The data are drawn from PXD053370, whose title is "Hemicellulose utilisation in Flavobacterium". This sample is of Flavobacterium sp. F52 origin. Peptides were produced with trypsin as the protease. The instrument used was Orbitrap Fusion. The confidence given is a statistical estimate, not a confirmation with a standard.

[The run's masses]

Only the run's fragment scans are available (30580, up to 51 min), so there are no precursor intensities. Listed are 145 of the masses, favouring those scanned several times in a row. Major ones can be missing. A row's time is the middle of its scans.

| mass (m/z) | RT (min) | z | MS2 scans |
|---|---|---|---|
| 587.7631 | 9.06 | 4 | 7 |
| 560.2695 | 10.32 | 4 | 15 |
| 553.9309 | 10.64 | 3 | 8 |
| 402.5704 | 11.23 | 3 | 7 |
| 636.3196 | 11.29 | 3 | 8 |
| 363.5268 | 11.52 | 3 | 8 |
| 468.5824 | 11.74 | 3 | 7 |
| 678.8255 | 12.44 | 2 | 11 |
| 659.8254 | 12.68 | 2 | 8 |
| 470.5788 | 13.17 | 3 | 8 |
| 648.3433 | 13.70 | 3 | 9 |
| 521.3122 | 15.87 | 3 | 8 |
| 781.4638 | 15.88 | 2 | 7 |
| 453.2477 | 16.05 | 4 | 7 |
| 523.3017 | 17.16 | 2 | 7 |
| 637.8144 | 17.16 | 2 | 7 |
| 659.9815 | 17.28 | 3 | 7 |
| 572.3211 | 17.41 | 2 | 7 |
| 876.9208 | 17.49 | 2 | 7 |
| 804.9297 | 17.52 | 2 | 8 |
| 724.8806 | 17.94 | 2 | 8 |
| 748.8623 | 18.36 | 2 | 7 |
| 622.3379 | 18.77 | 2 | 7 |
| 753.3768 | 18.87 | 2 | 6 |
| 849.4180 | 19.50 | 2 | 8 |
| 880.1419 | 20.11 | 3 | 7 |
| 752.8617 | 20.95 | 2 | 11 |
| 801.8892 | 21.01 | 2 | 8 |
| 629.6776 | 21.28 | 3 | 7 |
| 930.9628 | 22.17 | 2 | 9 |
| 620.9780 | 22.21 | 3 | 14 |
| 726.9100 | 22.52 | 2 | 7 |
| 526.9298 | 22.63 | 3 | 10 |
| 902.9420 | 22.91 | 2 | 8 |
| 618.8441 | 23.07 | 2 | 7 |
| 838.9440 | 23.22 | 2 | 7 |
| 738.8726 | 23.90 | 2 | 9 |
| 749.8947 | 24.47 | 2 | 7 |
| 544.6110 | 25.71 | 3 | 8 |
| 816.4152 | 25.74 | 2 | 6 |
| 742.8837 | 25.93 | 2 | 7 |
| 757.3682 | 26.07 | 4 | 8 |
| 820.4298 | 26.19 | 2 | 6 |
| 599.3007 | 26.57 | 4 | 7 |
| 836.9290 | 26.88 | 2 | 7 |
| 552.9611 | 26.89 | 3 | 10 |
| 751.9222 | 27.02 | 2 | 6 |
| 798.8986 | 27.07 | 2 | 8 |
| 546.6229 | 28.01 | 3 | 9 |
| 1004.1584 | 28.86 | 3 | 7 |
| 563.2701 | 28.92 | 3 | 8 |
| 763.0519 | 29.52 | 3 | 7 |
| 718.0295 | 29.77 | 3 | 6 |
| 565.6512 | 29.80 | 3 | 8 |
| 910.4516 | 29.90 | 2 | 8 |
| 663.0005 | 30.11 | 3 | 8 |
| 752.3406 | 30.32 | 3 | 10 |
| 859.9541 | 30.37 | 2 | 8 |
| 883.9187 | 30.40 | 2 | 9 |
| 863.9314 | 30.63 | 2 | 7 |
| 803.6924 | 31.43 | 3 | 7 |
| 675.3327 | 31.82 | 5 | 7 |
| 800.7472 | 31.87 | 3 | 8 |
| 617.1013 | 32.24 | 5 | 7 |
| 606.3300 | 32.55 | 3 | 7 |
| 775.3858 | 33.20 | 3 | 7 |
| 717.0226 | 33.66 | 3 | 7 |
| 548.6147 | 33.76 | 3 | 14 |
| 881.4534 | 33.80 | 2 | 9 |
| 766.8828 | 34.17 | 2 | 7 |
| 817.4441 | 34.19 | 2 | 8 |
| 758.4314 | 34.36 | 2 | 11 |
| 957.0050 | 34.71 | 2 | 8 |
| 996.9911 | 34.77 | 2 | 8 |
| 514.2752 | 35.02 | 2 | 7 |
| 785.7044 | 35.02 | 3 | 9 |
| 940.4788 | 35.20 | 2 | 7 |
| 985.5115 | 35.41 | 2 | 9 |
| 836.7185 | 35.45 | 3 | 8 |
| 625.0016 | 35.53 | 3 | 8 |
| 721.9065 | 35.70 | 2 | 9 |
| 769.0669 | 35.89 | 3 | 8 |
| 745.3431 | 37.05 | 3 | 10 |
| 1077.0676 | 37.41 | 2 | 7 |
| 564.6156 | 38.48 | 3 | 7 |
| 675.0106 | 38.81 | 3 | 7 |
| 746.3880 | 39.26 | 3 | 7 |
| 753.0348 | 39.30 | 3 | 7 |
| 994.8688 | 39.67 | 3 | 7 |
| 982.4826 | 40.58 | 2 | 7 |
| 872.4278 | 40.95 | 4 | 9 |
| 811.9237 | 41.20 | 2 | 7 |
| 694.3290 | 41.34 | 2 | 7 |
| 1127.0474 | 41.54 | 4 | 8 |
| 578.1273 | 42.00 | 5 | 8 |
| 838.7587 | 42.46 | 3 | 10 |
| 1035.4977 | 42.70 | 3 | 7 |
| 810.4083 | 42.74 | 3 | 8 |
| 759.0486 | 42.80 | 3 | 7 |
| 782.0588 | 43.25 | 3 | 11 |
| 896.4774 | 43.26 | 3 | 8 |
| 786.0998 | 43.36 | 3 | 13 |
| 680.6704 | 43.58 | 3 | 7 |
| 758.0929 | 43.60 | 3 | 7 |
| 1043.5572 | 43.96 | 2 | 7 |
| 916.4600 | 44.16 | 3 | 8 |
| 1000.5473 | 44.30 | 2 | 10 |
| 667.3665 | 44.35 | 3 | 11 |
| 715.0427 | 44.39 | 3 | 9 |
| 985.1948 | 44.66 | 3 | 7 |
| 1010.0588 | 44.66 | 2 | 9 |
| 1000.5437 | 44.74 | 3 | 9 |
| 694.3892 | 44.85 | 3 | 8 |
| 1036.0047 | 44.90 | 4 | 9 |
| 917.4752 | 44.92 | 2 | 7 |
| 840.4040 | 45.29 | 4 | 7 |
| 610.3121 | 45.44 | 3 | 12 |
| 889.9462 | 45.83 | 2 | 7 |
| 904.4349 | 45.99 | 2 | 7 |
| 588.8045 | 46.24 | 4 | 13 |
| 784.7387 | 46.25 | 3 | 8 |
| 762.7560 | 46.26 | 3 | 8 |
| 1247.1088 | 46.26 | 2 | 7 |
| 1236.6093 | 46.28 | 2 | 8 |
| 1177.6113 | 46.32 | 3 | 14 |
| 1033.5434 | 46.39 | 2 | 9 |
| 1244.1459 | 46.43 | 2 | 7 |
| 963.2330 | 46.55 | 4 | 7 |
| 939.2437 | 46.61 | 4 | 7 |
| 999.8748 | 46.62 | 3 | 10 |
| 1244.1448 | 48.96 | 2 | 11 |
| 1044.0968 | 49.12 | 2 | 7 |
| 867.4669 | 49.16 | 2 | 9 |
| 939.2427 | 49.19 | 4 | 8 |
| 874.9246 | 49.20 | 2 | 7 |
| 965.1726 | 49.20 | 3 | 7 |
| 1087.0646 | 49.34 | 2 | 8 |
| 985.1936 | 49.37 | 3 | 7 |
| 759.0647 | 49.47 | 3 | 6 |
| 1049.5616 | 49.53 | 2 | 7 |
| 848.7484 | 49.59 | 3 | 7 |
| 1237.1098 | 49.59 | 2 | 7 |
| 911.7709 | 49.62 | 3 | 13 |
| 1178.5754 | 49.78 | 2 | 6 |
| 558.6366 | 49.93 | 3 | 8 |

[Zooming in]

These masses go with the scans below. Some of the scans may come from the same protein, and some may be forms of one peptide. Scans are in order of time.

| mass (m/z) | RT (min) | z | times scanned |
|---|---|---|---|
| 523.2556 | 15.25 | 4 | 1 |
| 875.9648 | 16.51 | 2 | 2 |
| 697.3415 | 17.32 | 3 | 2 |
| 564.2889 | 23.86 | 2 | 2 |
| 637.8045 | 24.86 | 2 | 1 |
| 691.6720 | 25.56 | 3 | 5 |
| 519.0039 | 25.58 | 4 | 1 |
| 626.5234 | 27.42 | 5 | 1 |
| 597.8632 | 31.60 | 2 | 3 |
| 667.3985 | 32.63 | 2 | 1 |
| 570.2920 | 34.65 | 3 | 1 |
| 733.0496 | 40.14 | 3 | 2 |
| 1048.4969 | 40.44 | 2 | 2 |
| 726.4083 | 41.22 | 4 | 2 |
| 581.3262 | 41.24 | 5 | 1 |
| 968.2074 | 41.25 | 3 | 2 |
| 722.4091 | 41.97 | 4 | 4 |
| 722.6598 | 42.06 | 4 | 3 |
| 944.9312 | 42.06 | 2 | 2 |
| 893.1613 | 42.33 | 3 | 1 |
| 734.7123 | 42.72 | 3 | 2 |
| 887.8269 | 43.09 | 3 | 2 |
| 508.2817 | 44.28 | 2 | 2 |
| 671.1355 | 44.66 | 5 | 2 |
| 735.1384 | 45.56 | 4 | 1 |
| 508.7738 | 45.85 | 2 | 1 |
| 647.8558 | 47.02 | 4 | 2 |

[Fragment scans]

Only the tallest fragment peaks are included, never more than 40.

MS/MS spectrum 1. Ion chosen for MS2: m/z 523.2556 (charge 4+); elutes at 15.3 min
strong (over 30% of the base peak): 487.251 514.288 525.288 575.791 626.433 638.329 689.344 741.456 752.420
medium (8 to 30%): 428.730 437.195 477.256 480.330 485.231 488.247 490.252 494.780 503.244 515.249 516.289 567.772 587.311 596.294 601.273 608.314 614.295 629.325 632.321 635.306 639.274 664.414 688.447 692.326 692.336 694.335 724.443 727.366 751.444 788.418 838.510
Best match: NAM[Oxidation]KESHPDKFVGDEAGLK as its M+1 isotope, probable, 90%
Peaks accounted for: 488.25 is internal PDKF | 587.31 is internal PDKFV | 629.33 is y12-H2O++ | 632.32 is y6 | 635.31 is y17+++ | 638.33 is y12++ | 689.34 is y7 | 788.42 is y8

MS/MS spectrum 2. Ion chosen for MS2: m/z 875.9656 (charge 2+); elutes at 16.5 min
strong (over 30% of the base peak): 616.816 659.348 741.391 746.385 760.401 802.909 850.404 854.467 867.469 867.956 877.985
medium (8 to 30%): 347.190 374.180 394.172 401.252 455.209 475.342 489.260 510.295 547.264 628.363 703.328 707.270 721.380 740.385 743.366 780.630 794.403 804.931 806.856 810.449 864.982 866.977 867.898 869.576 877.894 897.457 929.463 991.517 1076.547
Best match: MKNTALTHIHESLGAK, secure, 99%
Peaks accounted for: 374.18 is b3 | 659.35 is b6 | 741.39 is y7 | 743.37 is b7-NH3 | 746.39 is y14++ | 760.40 is b7 | 794.40 is b15-NH3++ | 802.91 is b15++ | 810.45 is y15++ | 854.47 is y8 | 866.98 is precursor-H2O++ | 867.47 is precursor-NH3++ | 897.46 is b8 | 991.52 is y9

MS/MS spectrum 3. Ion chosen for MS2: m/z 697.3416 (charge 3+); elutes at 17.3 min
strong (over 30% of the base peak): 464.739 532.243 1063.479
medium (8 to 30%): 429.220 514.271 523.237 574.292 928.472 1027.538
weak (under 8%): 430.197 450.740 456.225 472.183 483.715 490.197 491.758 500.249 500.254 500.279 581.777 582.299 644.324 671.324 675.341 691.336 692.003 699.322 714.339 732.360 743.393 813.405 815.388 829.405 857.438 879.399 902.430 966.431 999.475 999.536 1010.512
Best match: ITKDDAVNAVPSM[Oxidation]GTPTGGSR, secure, 99%
Peaks accounted for: 429.22 is b8++ | 456.23 is b9-NH3++ | 464.74 is b9++ | 483.72 is y10++ | 490.20 is internal PSM[Oxidation]GT | 514.27 is b10++ | 523.24 is y11-H2O++ | 532.24 is y11++ | 574.29 is y6 | 581.78 is y12++ | 644.32 is b6 | 671.32 is b13-NH3++ | 675.34 is y7 | 691.34 is precursor-H2O+++ | 732.36 is y8 | 743.39 is b7 | 857.44 is b8 | 879.40 is y9 | 902.43 is y10-CH4SO | 928.47 is b9 | 966.43 is y10 | 999.48 is y11-CH4SO | 1010.51 is b10-NH3 | 1027.54 is b10 | 1063.48 is y11

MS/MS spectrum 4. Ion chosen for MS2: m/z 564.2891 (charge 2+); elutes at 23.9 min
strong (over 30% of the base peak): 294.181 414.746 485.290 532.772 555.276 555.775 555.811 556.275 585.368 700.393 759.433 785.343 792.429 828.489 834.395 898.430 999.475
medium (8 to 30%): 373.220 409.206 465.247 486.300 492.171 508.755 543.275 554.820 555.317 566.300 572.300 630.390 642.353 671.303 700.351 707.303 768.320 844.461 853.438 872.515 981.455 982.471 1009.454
Best match: KTLNDFDFK, secure, 99%
From: Phosphoglycerate kinase (pgk, A0A444VWL8, Flavobacterium anhuiense)
Peaks accounted for: 294.18 is y2 | 409.21 is y3 | 492.17 is internal NDFD | 555.28 is precursor-H2O++ | 555.78 is precursor-NH3++ | 556.28 is y4 | 572.30 is b5 | 671.30 is y5 | 768.32 is y6-NH3 | 785.34 is y6 | 834.40 is b7 | 898.43 is y7 | 981.46 is b8 | 999.48 is y8

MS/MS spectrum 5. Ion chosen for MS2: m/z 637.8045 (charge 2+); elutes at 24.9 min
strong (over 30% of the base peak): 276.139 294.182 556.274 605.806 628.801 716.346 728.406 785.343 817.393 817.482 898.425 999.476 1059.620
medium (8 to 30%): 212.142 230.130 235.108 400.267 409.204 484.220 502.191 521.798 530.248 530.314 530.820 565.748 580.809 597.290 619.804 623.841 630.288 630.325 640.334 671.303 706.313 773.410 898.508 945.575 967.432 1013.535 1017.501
Relative to scan 4, this peptide measures about 147.03 Da heavier. Shared peaks include that scan's y2, y3, y4, y5, y6, y7 and y8.
Best match: M[Oxidation]KTLNDFDFK, secure, 99%
From: Phosphoglycerate kinase (pgk, A0A444VWL8, Flavobacterium anhuiense)
Peaks accounted for: 276.14 is b2 | 294.18 is y2 | 409.20 is y3 | 556.27 is y4 | 605.81 is precursor-CH4SO++ | 628.80 is precursor-H2O++ | 671.30 is y5 | 785.34 is y6 | 898.43 is y7 | 999.48 is y8

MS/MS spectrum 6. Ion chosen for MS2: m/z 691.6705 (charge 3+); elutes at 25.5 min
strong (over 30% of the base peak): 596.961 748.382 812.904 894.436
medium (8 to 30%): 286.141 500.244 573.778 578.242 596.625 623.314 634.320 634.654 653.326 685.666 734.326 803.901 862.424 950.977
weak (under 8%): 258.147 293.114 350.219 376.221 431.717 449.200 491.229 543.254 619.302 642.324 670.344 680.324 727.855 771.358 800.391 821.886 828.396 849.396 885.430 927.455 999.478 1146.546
Best match: DGLYELHVFHKDQDQTK, secure, 99%
Peaks accounted for: 258.15 is a3 | 286.14 is b3 | 293.11 is internal YE | 350.22 is internal LHV | 376.22 is y3 | 431.72 is y7++ | 449.20 is b4 | 500.24 is y8++ | 543.25 is internal YELH | 573.78 is y9++ | 578.24 is b5 | 596.63 is y14+++ | 596.96 is y14+++ M+1 | 619.30 is y5 | 623.31 is y10++ | 634.32 is y15+++ | 634.65 is y15+++ M+1 | 653.33 is y16+++ | 670.34 is b11++ | 685.67 is precursor-H2O+++ | 727.86 is b12++ | 734.33 is y6 | 748.38 is y12++ | 803.90 is y13-H2O++ | 812.90 is y13++ | 849.40 is b14++ | 862.42 is y7 | 885.43 is y14-H2O++ | 894.44 is y14++ | 927.46 is b8 | 950.98 is y15++ | 999.48 is y8 | 1146.55 is y9

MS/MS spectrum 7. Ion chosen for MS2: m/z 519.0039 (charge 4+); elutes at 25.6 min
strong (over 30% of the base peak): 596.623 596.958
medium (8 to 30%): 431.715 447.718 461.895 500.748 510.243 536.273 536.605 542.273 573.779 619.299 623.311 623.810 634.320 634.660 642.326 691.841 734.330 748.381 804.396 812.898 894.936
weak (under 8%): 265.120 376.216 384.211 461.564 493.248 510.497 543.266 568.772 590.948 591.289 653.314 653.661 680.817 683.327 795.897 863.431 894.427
The same neutral mass as scan 6, at another charge and at about the same time. The peaks in common include scan 6's y7++, y9++, y10++, y12++, y13++, y14++, y14+++ and y15+++.
Best match: DGLYELHVFHKDQDQTK, secure, 99%
Peaks accounted for: 376.22 is y3 | 431.72 is y7++ | 447.72 is y14++++ | 461.56 is y11+++ | 542.27 is y13+++ | 573.78 is y9++ | 596.62 is y14+++ | 596.96 is y14+++ M+1 | 619.30 is y5 | 623.31 is y10++ | 634.32 is y15+++ | 634.66 is y15+++ M+1 | 683.33 is y11-NH3++ | 691.84 is y11++ | 734.33 is y6 | 748.38 is y12++ | 804.40 is y13-NH3++ | 812.90 is y13++ | 894.43 is y14++ | 894.94 is y14++ M+1

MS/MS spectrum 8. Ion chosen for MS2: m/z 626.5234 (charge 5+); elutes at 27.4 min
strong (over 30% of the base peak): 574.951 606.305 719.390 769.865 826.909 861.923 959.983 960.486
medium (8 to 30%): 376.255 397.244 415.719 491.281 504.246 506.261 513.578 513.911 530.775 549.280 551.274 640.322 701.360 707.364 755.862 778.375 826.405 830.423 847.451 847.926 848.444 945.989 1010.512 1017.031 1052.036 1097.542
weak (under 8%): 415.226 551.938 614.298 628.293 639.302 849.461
Best match: SHRPFEHNDRYVIAPVISYQIDDKTK, probable, 90%
Peaks accounted for: 376.26 is y3 | 397.24 is internal PVIS | 415.23 is y7-H2O++ | 415.72 is y7-NH3++ | 491.28 is y4 | 513.58 is b12+++ | 513.91 is b12+++ M+1 | 549.28 is y9++ | 551.27 is b13+++ | 574.95 is b14+++ | 606.31 is y5 | 640.32 is b16+++ | 719.39 is y6 | 769.87 is b12++ | 826.41 is b13++ | 826.91 is b13++ M+1 | 830.42 is y7-NH3 | 847.45 is y7 | 861.92 is b14++ | 959.98 is b16++ | 960.49 is b16++ M+1 | 1010.51 is y8 | 1097.54 is y9

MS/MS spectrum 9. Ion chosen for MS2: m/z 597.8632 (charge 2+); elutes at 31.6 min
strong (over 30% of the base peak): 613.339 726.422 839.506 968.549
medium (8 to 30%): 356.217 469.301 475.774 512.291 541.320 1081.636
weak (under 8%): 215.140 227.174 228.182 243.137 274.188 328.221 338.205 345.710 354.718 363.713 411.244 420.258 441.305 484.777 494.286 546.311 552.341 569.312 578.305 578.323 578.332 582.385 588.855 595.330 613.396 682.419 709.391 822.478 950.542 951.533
Best match: LLELITTHVR, secure, 99%
Peaks accounted for: 215.14 is internal IT | 227.17 is b2 | 274.19 is y2 | 328.22 is a3 | 338.21 is b3-H2O | 356.22 is b3 | 363.71 is y6++ | 411.24 is y3 | 420.26 is y7++ | 441.31 is a4 | 469.30 is b4 | 475.77 is y8-H2O++ | 484.78 is y8++ | 494.29 is y4-H2O | 512.29 is y4 | 541.32 is y9++ | 582.39 is b5 | 588.86 is precursor-H2O++ | 595.33 is y5-H2O | 613.34 is y5 | 709.39 is y6-NH3 | 726.42 is y6 | 822.48 is y7-NH3 | 839.51 is y7 | 950.54 is y8-H2O | 968.55 is y8 | 1081.64 is y9

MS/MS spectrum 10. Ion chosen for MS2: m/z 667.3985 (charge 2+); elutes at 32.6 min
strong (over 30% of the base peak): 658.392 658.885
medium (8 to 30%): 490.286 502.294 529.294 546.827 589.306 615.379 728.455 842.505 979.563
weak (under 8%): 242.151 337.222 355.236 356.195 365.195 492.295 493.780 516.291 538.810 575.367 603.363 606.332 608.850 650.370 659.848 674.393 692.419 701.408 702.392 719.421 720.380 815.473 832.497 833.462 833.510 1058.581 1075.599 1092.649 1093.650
Best match: QLLHNLIGNALK, secure, 99%
Peaks accounted for: 242.15 is b2 | 337.22 is b3-H2O | 355.24 is b3 | 490.29 is y9++ | 492.30 is b4 | 493.78 is b9-NH3++ | 502.29 is y5 | 529.29 is b10-NH3++ | 546.83 is y10++ | 589.31 is b5-NH3 | 603.36 is y11++ | 606.33 is b5 | 615.38 is y6 | 658.39 is precursor-H2O++ | 658.89 is precursor-NH3++ | 701.41 is b6-H2O | 702.39 is b6-NH3 | 719.42 is b6 | 728.46 is y7 | 815.47 is b7-NH3 | 832.50 is b7 | 842.51 is y8 | 979.56 is y9 | 1092.65 is y10 | 1093.65 is y10 M+1

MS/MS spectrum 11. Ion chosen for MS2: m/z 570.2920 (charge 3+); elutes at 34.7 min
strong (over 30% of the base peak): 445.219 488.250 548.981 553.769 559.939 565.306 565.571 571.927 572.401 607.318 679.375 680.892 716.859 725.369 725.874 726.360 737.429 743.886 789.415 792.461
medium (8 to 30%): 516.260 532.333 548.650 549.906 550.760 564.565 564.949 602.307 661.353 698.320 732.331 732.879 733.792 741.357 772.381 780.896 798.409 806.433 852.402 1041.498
Best match: MKEVDQWLEQFKK, probable, 90%
Peaks accounted for: 488.25 is b4 | 602.31 is y9-H2O++ | 679.38 is y5 | 716.86 is y11-NH3++ | 725.37 is y11++ | 725.87 is y11++ M+1 | 780.90 is y12-NH3++ | 789.42 is y12++ | 792.46 is y6

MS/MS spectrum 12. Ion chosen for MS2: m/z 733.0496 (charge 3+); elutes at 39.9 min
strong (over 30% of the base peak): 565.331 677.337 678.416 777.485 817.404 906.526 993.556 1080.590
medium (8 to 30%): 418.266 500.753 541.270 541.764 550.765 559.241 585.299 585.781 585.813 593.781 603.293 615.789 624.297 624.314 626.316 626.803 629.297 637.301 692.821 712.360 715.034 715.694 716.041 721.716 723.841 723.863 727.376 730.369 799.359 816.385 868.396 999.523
Best match: QAPKFEDLSTSSEVLFTGIK, probable, 90%
Peaks accounted for: 418.27 is y4 | 550.77 is b10-NH3++ | 565.33 is y5 | 637.30 is b12-H2O++ | 678.42 is y6 | 727.38 is precursor-NH3+++ | 777.49 is y7 | 799.36 is b7-NH3 | 816.39 is b7 | 906.53 is y8 | 993.56 is y9 | 999.52 is y18++ | 1080.59 is y10

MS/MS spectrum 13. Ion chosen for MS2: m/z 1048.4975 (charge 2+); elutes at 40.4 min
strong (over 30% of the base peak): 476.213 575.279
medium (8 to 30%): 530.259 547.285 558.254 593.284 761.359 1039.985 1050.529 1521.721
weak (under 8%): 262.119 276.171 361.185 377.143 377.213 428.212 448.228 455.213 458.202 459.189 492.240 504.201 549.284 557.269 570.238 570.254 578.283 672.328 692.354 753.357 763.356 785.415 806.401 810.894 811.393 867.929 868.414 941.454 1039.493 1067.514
Best match: VDFNVPLDENFNVTDTTR, secure, 99%
From: Phosphoglycerate kinase (pgk, A0A444VWL8, Flavobacterium anhuiense)
Peaks accounted for: 262.12 is internal FN | 276.17 is y2 | 361.19 is internal FNV | 377.14 is internal DFN | 377.21 is y3 | 455.21 is internal PLDE | 458.20 is b4-H2O | 459.19 is b4-NH3 | 476.21 is b4 | 492.24 is y4 | 547.29 is a5 | 557.27 is b5-H2O | 558.25 is b5-NH3 | 575.28 is b5 | 593.28 is y5 | 672.33 is b6 | 692.35 is y6 | 761.36 is y13++ | 785.42 is b7 | 806.40 is y7 | 810.89 is y14++ | 811.39 is y14++ M+1 | 867.93 is y15++ | 941.45 is y16++ | 1039.49 is precursor-H2O++ | 1039.99 is precursor-NH3++ | 1067.51 is y9 | 1521.72 is y13

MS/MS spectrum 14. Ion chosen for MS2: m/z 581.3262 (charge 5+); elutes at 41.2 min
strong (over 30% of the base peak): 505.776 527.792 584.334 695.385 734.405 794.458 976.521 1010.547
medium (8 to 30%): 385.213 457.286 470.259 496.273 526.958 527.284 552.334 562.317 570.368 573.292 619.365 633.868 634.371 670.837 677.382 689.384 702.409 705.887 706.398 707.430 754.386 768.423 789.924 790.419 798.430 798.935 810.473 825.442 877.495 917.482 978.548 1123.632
Best match: IEAAKPTIDAILAQGGSVILM[Oxidation]SHLGRPK, secure, 99%
From: Phosphoglycerate kinase (pgk, A0A444VWL8, Flavobacterium anhuiense)
Peaks accounted for: 457.29 is y4 | 470.26 is b9++ | 496.27 is b5-NH3 | 505.78 is b10++ | 527.79 is y9++ | 552.33 is y10-CH4SO++ | 562.32 is b11++ | 570.37 is y5 | 584.33 is y10++ | 633.87 is y11++ | 634.37 is y11++ M+1 | 677.38 is y12++ | 702.41 is y14-CH4SO++ | 705.89 is y13++ | 707.43 is y6 | 734.41 is y14++ | 789.92 is y15-NH3++ | 790.42 is y15-NH3++ M+1 | 794.46 is y7 | 798.43 is y15++ | 798.94 is y15++ M+1 | 825.44 is y16-NH3++ | 877.50 is y8-CH4SO | 1010.55 is b10 | 1123.63 is b11

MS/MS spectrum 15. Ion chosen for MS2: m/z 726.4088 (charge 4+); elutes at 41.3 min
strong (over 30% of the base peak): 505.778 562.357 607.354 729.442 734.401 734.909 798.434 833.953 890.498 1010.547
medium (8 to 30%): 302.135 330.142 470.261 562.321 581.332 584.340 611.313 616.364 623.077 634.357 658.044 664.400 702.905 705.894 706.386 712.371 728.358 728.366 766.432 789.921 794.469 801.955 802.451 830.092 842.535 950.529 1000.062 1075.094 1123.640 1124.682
The same neutral mass as scan 14, in a different charge state and at about the same time. Shared peaks include that scan's b10++, b11, b11++, y7, y10++, y13++, y14++ and y15++.
Best match: IEAAKPTIDAILAQGGSVILM[Oxidation]SHLGRPK, probable, 90%
From: Phosphoglycerate kinase (pgk, A0A444VWL8, Flavobacterium anhuiense)
Peaks accounted for: 330.14 is internal QGGS | 470.26 is b9++ | 505.78 is b10++ | 562.32 is b11++ | 584.34 is y10++ | 705.89 is y13++ | 734.40 is y14++ | 734.91 is y14++ M+1 | 766.43 is b16-H2O++ | 789.92 is y15-NH3++ | 794.47 is y7 | 798.43 is y15++ | 801.96 is y16-CH4SO++ | 802.45 is y16-CH4SO++ M+1 | 833.95 is y16++ | 890.50 is y17++ | 1010.55 is b10 | 1123.64 is b11

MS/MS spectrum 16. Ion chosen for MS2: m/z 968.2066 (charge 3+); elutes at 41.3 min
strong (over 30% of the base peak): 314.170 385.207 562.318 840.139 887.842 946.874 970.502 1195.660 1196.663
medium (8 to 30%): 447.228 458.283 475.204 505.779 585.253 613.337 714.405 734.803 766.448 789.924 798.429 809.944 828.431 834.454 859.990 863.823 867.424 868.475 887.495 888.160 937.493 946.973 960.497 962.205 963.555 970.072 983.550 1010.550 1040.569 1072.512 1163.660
Same neutral mass as scan 14, in a different charge state and at about the same time. Shared peaks include scan 14's b10, b10++, b11++ and y15++.
Best match: IEAAKPTIDAILAQGGSVILM[Oxidation]SHLGRPK, probable, 90%
From: Phosphoglycerate kinase (pgk, A0A444VWL8, Flavobacterium anhuiense)
Peaks accounted for: 314.17 is b3 | 385.21 is b4 | 505.78 is b10++ | 562.32 is b11++ | 789.92 is y15-NH3++ | 798.43 is y15++ | 809.94 is b17-H2O++ | 863.82 is y25+++ | 868.48 is b18++ | 887.50 is y26+++ | 946.87 is precursor-CH4SO+++ | 962.21 is precursor-H2O+++ | 1010.55 is b10 | 1163.66 is y23-CH4SO++ | 1195.66 is y23++

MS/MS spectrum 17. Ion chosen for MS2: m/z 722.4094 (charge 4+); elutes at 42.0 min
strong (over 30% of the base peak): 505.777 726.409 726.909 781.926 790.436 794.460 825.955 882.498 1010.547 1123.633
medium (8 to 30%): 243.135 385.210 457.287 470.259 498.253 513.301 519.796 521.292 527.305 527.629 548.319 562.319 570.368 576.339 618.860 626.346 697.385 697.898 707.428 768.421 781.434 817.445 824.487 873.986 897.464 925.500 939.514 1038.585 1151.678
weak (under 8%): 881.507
Compared with scan 14, the neutral mass is about 15.99 Da lighter. The peaks in common include that scan's b10, b10++, b11, b11++, y4, y5, y6 and y7. Moved by the same mass, divided by the ion's charge: scan 14's y9++ to 519.80, y10++ to 576.34, y13++ to 697.90, y14++ to 726.41, y15++ to 790.44.
Best match: IEAAKPTIDAILAQGGSVILMSHLGRPK, secure, 99%
From: Phosphoglycerate kinase (pgk, A0A444VWL8, Flavobacterium anhuiense)
Peaks accounted for: 243.14 is b2 | 385.21 is b4 | 457.29 is y4 | 470.26 is b9++ | 498.25 is internal PTIDA | 505.78 is b10++ | 513.30 is b5 | 519.80 is y9++ | 562.32 is b11++ | 570.37 is y5 | 576.34 is y10++ | 618.86 is b12++ | 697.90 is y13++ | 707.43 is y6 | 726.41 is y14++ | 726.91 is y14++ M+1 | 781.43 is y15-H2O++ | 781.93 is y15-NH3++ | 790.44 is y15++ | 794.46 is y7 | 817.45 is y16-NH3++ | 824.49 is b8 | 825.96 is y16++ | 873.99 is y17-NH3++ | 882.50 is y17++ | 925.50 is y8 | 939.51 is b9 | 1010.55 is b10 | 1038.59 is y9 | 1123.63 is b11 | 1151.68 is y10

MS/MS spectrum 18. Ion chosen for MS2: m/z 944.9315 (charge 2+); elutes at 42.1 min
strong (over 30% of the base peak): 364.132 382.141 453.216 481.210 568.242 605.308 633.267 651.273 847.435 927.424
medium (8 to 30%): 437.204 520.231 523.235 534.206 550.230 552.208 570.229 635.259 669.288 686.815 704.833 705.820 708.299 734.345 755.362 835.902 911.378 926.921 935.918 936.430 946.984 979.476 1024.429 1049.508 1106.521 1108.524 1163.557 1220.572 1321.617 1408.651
Best match: MSYVSTGGGAMLEMLEGR, secure, 99%
From: Phosphoglycerate kinase (pgk, A0A444VWL8, Flavobacterium anhuiense)
Peaks accounted for: 364.13 is b3-H2O | 382.14 is b3 | 437.20 is internal SYVS | 453.22 is a4 | 481.21 is b4 | 550.23 is b5-H2O | 568.24 is b5 | 605.31 is y5 | 651.27 is b6-H2O | 669.29 is b6 | 704.83 is y14++ | 708.30 is b7-H2O | 734.35 is y6 | 835.90 is y16++ | 847.44 is y7 | 911.38 is b10 | 935.92 is precursor-H2O++ | 936.43 is precursor-NH3++ | 1024.43 is b11-H2O | 1049.51 is y9 | 1106.52 is y10 | 1163.56 is y11 | 1220.57 is y12 | 1321.62 is y13 | 1408.65 is y14

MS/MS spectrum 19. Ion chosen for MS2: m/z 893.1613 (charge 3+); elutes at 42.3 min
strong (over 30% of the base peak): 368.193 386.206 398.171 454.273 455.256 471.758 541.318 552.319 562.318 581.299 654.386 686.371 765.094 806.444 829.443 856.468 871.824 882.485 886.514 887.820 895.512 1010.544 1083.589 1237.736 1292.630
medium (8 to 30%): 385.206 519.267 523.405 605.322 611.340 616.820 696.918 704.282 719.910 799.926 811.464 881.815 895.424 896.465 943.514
Against scan 14, the neutral mass is about 225.13 Da lighter. Recurring here: scan 14's b10 and b11++. Moved by the same mass, divided by the ion's charge: that scan's y10++ to 471.76 (y8++ here).
Best match: IEAAKPTIDAILAQGGSVILM[Oxidation]SHLGR, uncertain, 60%
From: Phosphoglycerate kinase (pgk, A0A444VWL8, Flavobacterium anhuiense), if the peptide is right
Peaks accounted for: 385.21 is b4 | 471.76 is y8++ | 562.32 is b11++ | 654.39 is b13++ | 829.44 is y7 | 871.82 is precursor-CH4SO+++ | 1010.54 is b10

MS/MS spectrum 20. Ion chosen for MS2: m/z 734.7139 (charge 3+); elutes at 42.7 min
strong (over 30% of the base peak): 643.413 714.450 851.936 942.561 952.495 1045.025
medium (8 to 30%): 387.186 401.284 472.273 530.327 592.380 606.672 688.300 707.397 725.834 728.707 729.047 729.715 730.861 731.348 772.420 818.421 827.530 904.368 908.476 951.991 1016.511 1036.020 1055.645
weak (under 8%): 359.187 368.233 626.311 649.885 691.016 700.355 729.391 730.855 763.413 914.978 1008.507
Best match: IGESIC[Carbamidomethyl]EDDKLDLALEILR, secure, 99%
From: Phosphoglycerate kinase (pgk, A0A444VWL8, Flavobacterium anhuiense)
Peaks accounted for: 387.19 is b4 | 401.28 is y3 | 530.33 is y4 | 643.41 is y5 | 649.89 is y11++ | 688.30 is b12++ | 707.40 is y12++ | 714.45 is y6 | 728.71 is precursor-H2O+++ | 729.05 is precursor-H2O+++ M+1 | 763.41 is y13-NH3++ | 827.53 is y7 | 851.94 is y14++ | 904.37 is b8 | 908.48 is y15++ | 942.56 is y8 | 951.99 is y16++ | 1016.51 is y17++ | 1036.02 is y18-H2O++ | 1045.03 is y18++ | 1055.65 is y9

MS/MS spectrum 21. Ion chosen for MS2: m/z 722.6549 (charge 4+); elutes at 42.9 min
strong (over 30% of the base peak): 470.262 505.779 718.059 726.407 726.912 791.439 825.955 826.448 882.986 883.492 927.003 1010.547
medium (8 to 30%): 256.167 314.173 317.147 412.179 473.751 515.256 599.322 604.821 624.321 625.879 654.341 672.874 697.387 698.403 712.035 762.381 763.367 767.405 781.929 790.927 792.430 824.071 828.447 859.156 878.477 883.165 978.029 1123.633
Against scan 17, the neutral mass is about 0.98 Da heavier. Recurring here: scan 17's b9++, b10, b10++, b11 and y14++. Moved by the same mass, divided by the ion's charge: scan 17's y15++ to 790.93, y16++ to 826.45, y17++ to 882.99.
Best match: IEAAKPTIDAILAQ[Deamidated]GGSVILMSHLGRPK, probable, 85%
From: Phosphoglycerate kinase (pgk, A0A444VWL8, Flavobacterium anhuiense)
Peaks accounted for: 314.17 is b3 | 470.26 is b9++ | 505.78 is b10++ | 625.88 is y11++ | 726.41 is y14++ | 726.91 is y14++ M+1 | 767.41 is b16-NH3++ | 781.93 is y15-H2O++ | 790.93 is y15++ | 792.43 is y23+++ | 826.45 is y16++ | 882.99 is y17++ | 883.49 is y17++ M+1 | 1010.55 is b10 | 1123.63 is b11

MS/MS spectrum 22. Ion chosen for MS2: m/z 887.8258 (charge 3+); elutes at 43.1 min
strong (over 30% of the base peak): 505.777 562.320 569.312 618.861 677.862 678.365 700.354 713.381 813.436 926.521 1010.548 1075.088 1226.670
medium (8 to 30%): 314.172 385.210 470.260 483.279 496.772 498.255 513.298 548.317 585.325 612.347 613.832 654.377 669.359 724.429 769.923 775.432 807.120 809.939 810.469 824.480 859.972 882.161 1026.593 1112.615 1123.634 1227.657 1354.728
Against scan 17, this peptide measures about 225.15 Da lighter. Shared peaks include that scan's b5, b8, b9++, b10, b10++, b11, b11++ and b12++. Shifted by that mass, divided by the ion's charge: that scan's y7 to 569.31 (y5 here), y8 to 700.35 (y6 here), y9 to 813.44 (y7 here), y10 to 926.52 (y8 here), y13++ to 585.33 (y11++ here).
Best match: IEAAKPTIDAILAQGGSVILMSHLGR, secure, 99%
From: Phosphoglycerate kinase (pgk, A0A444VWL8, Flavobacterium anhuiense)
Peaks accounted for: 314.17 is b3 | 385.21 is b4 | 470.26 is b9++ | 496.77 is b10-H2O++ | 498.26 is internal PTIDA | 505.78 is b10++ | 513.30 is b5 | 562.32 is b11++ | 569.31 is y5 | 585.33 is y11++ | 613.83 is y12++ | 618.86 is b12++ | 654.38 is b13++ | 669.36 is y13-NH3++ | 677.86 is y13++ | 678.37 is y13++ M+1 | 700.35 is y6 | 713.38 is y14++ | 769.92 is y15++ | 775.43 is b16++ | 807.12 is y24+++ | 809.94 is b17-H2O++ | 813.44 is y7 | 824.48 is b8 | 859.97 is b18-NH3++ | 882.16 is precursor-NH3+++ | 926.52 is y8 | 1010.55 is b10 | 1075.09 is y21++ | 1112.62 is y10 | 1123.63 is b11 | 1226.67 is y12 | 1354.73 is y13

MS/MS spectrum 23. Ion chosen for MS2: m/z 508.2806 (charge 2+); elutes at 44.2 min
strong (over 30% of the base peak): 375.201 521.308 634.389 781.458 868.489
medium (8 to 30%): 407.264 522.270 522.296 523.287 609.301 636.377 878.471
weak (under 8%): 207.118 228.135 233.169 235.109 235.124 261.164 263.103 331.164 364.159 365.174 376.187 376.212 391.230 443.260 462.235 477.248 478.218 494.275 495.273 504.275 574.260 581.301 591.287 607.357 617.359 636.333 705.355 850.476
Best match: FSFLNFLK, secure, 99%
Peaks accounted for: 228.14 is internal LN | 235.11 is b2 | 375.20 is internal FLN | 391.23 is y6++ | 407.26 is y3 | 462.24 is internal SFLN | 477.25 is b4-H2O | 504.28 is y4-NH3 | 521.31 is y4 | 522.27 is internal FLNF | 591.29 is b5-H2O | 609.30 is b5 | 617.36 is y5-NH3 | 634.39 is y5 | 781.46 is y6 | 850.48 is y7-H2O | 868.49 is y7

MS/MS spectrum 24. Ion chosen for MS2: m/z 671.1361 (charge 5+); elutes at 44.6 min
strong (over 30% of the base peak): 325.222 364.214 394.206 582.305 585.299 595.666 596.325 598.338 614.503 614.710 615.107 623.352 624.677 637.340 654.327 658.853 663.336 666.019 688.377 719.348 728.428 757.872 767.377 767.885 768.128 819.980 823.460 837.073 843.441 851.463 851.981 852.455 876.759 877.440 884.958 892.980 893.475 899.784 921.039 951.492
Best match: TALPAAMAVEVFHNFSLVHDDIMDDAPLRR, uncertain, 60%
From: Geranylgeranyl diphosphate synthase, type II (SAMN02927916_0682, A0ABY0LA41, Flavobacterium anhuiense), if the peptide is right
Peaks accounted for: 364.21 is y6++ | 767.89 is y13-H2O++

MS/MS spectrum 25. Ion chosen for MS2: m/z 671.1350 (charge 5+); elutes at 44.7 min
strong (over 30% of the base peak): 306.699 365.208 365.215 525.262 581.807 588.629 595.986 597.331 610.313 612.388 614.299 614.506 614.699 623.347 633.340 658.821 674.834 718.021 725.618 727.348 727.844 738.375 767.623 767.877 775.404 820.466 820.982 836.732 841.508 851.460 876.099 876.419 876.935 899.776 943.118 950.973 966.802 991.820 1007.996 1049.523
Best match: TALPAAMAVEVFHNFSLVHDDIMDDAPLRR, uncertain, 60%
From: Geranylgeranyl diphosphate synthase, type II (SAMN02927916_0682, A0ABY0LA41, Flavobacterium anhuiense), if the peptide is right
Peaks accounted for: 306.70 is y5++ | 365.22 is b4-H2O | 612.39 is y5 | 658.82 is y11++ | 727.35 is y12++ | 727.84 is y12++ M+1 | 767.88 is y13-H2O++ | 876.94 is y15++ | 943.12 is y24+++ | 966.80 is y25+++

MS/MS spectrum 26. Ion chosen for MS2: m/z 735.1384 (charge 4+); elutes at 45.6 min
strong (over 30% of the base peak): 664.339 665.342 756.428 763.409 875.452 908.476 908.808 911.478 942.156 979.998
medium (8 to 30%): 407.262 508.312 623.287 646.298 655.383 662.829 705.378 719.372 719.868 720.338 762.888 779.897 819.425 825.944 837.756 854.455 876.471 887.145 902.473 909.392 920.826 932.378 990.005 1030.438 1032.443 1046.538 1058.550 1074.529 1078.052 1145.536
Best match: ITVIENILDKVDHM[Oxidation]IIGGGM[Oxidation]TFTFIK, probable, 90%
From: Phosphoglycerate kinase (pgk, A0A444VWL8, Flavobacterium anhuiense)
Peaks accounted for: 407.26 is y3 | 508.31 is y4 | 655.38 is y5 | 756.43 is y6 | 819.43 is b14++ | 837.76 is y22+++ | 875.45 is y23+++ | 908.48 is y24+++ | 908.81 is y24+++ M+1 | 942.16 is y25+++ | 1074.53 is y10 | 1078.05 is y19++

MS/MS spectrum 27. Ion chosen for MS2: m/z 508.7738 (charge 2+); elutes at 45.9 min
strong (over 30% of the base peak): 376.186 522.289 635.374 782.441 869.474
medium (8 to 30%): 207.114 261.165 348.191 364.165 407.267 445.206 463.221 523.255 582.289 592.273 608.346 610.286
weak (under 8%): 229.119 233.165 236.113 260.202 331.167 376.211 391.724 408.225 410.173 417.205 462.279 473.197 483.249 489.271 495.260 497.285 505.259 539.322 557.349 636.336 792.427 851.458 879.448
Compared with scan 23, this peptide measures about 0.99 Da heavier. Shared peaks include scan 23's y3. Shifted by that mass, divided by the ion's charge: that scan's b5 to 610.29, y4 to 522.29, y5 to 635.37, y6 to 782.44, y6++ to 391.72.
Best match: FSFLN[Deamidated]FLK, secure, 99%
Peaks accounted for: 207.11 is a2 | 229.12 is internal LN[Deamidated] | 348.19 is internal SFL | 364.17 is b3-H2O | 376.19 is internal FLN[Deamidated] | 391.72 is y6++ | 407.27 is y3 | 463.22 is internal SFLN[Deamidated] | 489.27 is internal LN[Deamidated]FL | 495.26 is b4 | 505.26 is y4-NH3 | 522.29 is y4 | 523.26 is internal FLN[Deamidated]F | 582.29 is a5 | 592.27 is b5-H2O | 610.29 is b5 | 635.37 is y5 | 782.44 is y6 | 851.46 is y7-H2O | 869.47 is y7

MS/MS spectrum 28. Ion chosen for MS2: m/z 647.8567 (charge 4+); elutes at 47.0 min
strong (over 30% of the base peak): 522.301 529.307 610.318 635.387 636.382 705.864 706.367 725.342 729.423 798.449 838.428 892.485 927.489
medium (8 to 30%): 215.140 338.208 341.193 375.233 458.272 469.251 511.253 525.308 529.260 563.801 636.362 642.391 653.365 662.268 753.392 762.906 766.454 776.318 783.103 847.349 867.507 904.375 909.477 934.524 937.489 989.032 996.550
Best match: ELLEKPIELLDGIEETLQALHGK, probable, 90%
Peaks accounted for: 215.14 is a2 | 338.21 is b3-H2O | 341.19 is y3 | 525.31 is y5 | 653.37 is y6 | 705.86 is y13++ | 706.37 is y13++ M+1 | 753.39 is y14-H2O++ | 766.45 is y7 | 867.51 is y8 | 934.52 is b8-H2O | 996.55 is y9
Probable second peptide in the scan: NQFAEANAGLEYLFSLR, charge 3, m/z 648.32; its peaks: 375.23 is y3 | 522.30 is y4 | 635.39 is y5 | 798.45 is y6 | 927.49 is y7

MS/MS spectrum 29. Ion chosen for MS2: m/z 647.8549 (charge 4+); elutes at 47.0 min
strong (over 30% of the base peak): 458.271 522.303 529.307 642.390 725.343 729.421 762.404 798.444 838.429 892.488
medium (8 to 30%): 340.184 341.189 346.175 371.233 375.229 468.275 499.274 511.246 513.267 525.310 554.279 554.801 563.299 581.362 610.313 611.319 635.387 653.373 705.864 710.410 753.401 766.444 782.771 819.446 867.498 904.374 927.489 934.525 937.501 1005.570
Same precursor as scan 28 and at about the same time. Shared peaks include that scan's y3, y5, y6, y7, y8 and y13++.
Best match: ELLEKPIELLDGIEETLQALHGK, probable, 90%
Peaks accounted for: 340.18 is internal PIE | 341.19 is y3 | 525.31 is y5 | 563.30 is y10++ | 611.32 is y11-NH3++ | 653.37 is y6 | 705.86 is y13++ | 710.41 is b6 | 753.40 is y14-H2O++ | 762.40 is y14++ | 766.44 is y7 | 782.77 is y21+++ | 867.50 is y8 | 934.53 is b8-H2O
Probable second peptide in the scan: NQFAEANAGLEYLFSLR, charge 3, m/z 648.32; its peaks: 522.30 is y4 | 635.39 is y5 | 798.44 is y6 | 927.49 is y7

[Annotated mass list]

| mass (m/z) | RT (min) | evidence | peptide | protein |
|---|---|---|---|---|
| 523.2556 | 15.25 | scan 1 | NAM[Oxidation]KESHPDKFVGDEAGLK as its M+1 isotope | - |
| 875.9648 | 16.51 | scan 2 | MKNTALTHIHESLGAK | - |
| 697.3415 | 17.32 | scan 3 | ITKDDAVNAVPSM[Oxidation]GTPTGGSR | - |
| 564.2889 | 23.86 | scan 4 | KTLNDFDFK | pgk |
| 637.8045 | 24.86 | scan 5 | M[Oxidation]KTLNDFDFK | pgk |
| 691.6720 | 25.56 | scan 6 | DGLYELHVFHKDQDQTK | - |
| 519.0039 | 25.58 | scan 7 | DGLYELHVFHKDQDQTK | - |
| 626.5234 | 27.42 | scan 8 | SHRPFEHNDRYVIAPVISYQIDDKTK | - |
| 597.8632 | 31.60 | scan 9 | LLELITTHVR | - |
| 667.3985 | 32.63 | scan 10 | QLLHNLIGNALK | - |
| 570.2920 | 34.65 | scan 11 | MKEVDQWLEQFKK | - |
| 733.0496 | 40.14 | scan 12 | QAPKFEDLSTSSEVLFTGIK | - |
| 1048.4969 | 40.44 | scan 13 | VDFNVPLDENFNVTDTTR | pgk |
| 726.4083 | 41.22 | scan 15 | IEAAKPTIDAILAQGGSVILM[Oxidation]SHLGRPK | pgk |
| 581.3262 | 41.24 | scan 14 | IEAAKPTIDAILAQGGSVILM[Oxidation]SHLGRPK | pgk |
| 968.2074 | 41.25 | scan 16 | IEAAKPTIDAILAQGGSVILM[Oxidation]SHLGRPK | pgk |
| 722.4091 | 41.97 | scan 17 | IEAAKPTIDAILAQGGSVILMSHLGRPK | pgk |
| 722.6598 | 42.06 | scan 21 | IEAAKPTIDAILAQ[Deamidated]GGSVILMSHLGRPK | pgk |
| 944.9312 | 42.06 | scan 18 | MSYVSTGGGAMLEMLEGR | pgk |
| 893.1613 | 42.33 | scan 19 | IEAAKPTIDAILAQGGSVILM[Oxidation]SHLGR (uncertain) | pgk, if the peptide is right |
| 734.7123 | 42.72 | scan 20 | IGESIC[Carbamidomethyl]EDDKLDLALEILR | pgk |
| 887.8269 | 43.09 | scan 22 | IEAAKPTIDAILAQGGSVILMSHLGR | pgk |
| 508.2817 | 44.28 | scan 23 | FSFLNFLK | - |
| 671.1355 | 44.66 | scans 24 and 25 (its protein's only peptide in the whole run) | TALPAAMAVEVFHNFSLVHDDIMDDAPLRR (uncertain) | Geranylgeranyl diphosphate synthase, type II (A0ABY0LA41), if the peptide is right (rests on one peptide) |
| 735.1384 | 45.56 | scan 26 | ITVIENILDKVDHM[Oxidation]IIGGGM[Oxidation]TFTFIK | pgk |
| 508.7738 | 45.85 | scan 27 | FSFLN[Deamidated]FLK | - |
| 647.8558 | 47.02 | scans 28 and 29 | ELLEKPIELLDGIEETLQALHGK | - |

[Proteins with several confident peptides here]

- Scans 4, 5, 13, 14, 15, 16, 17, 18, 20, 21, 22 and 26: 8 peptides of Phosphoglycerate kinase (pgk, A0A444VWL8, Flavobacterium anhuiense). These scans cover residues 1-10, 18-63, 202-227, 233-251 and 368-385 of its 395 residues. Scan 19 may belong here too.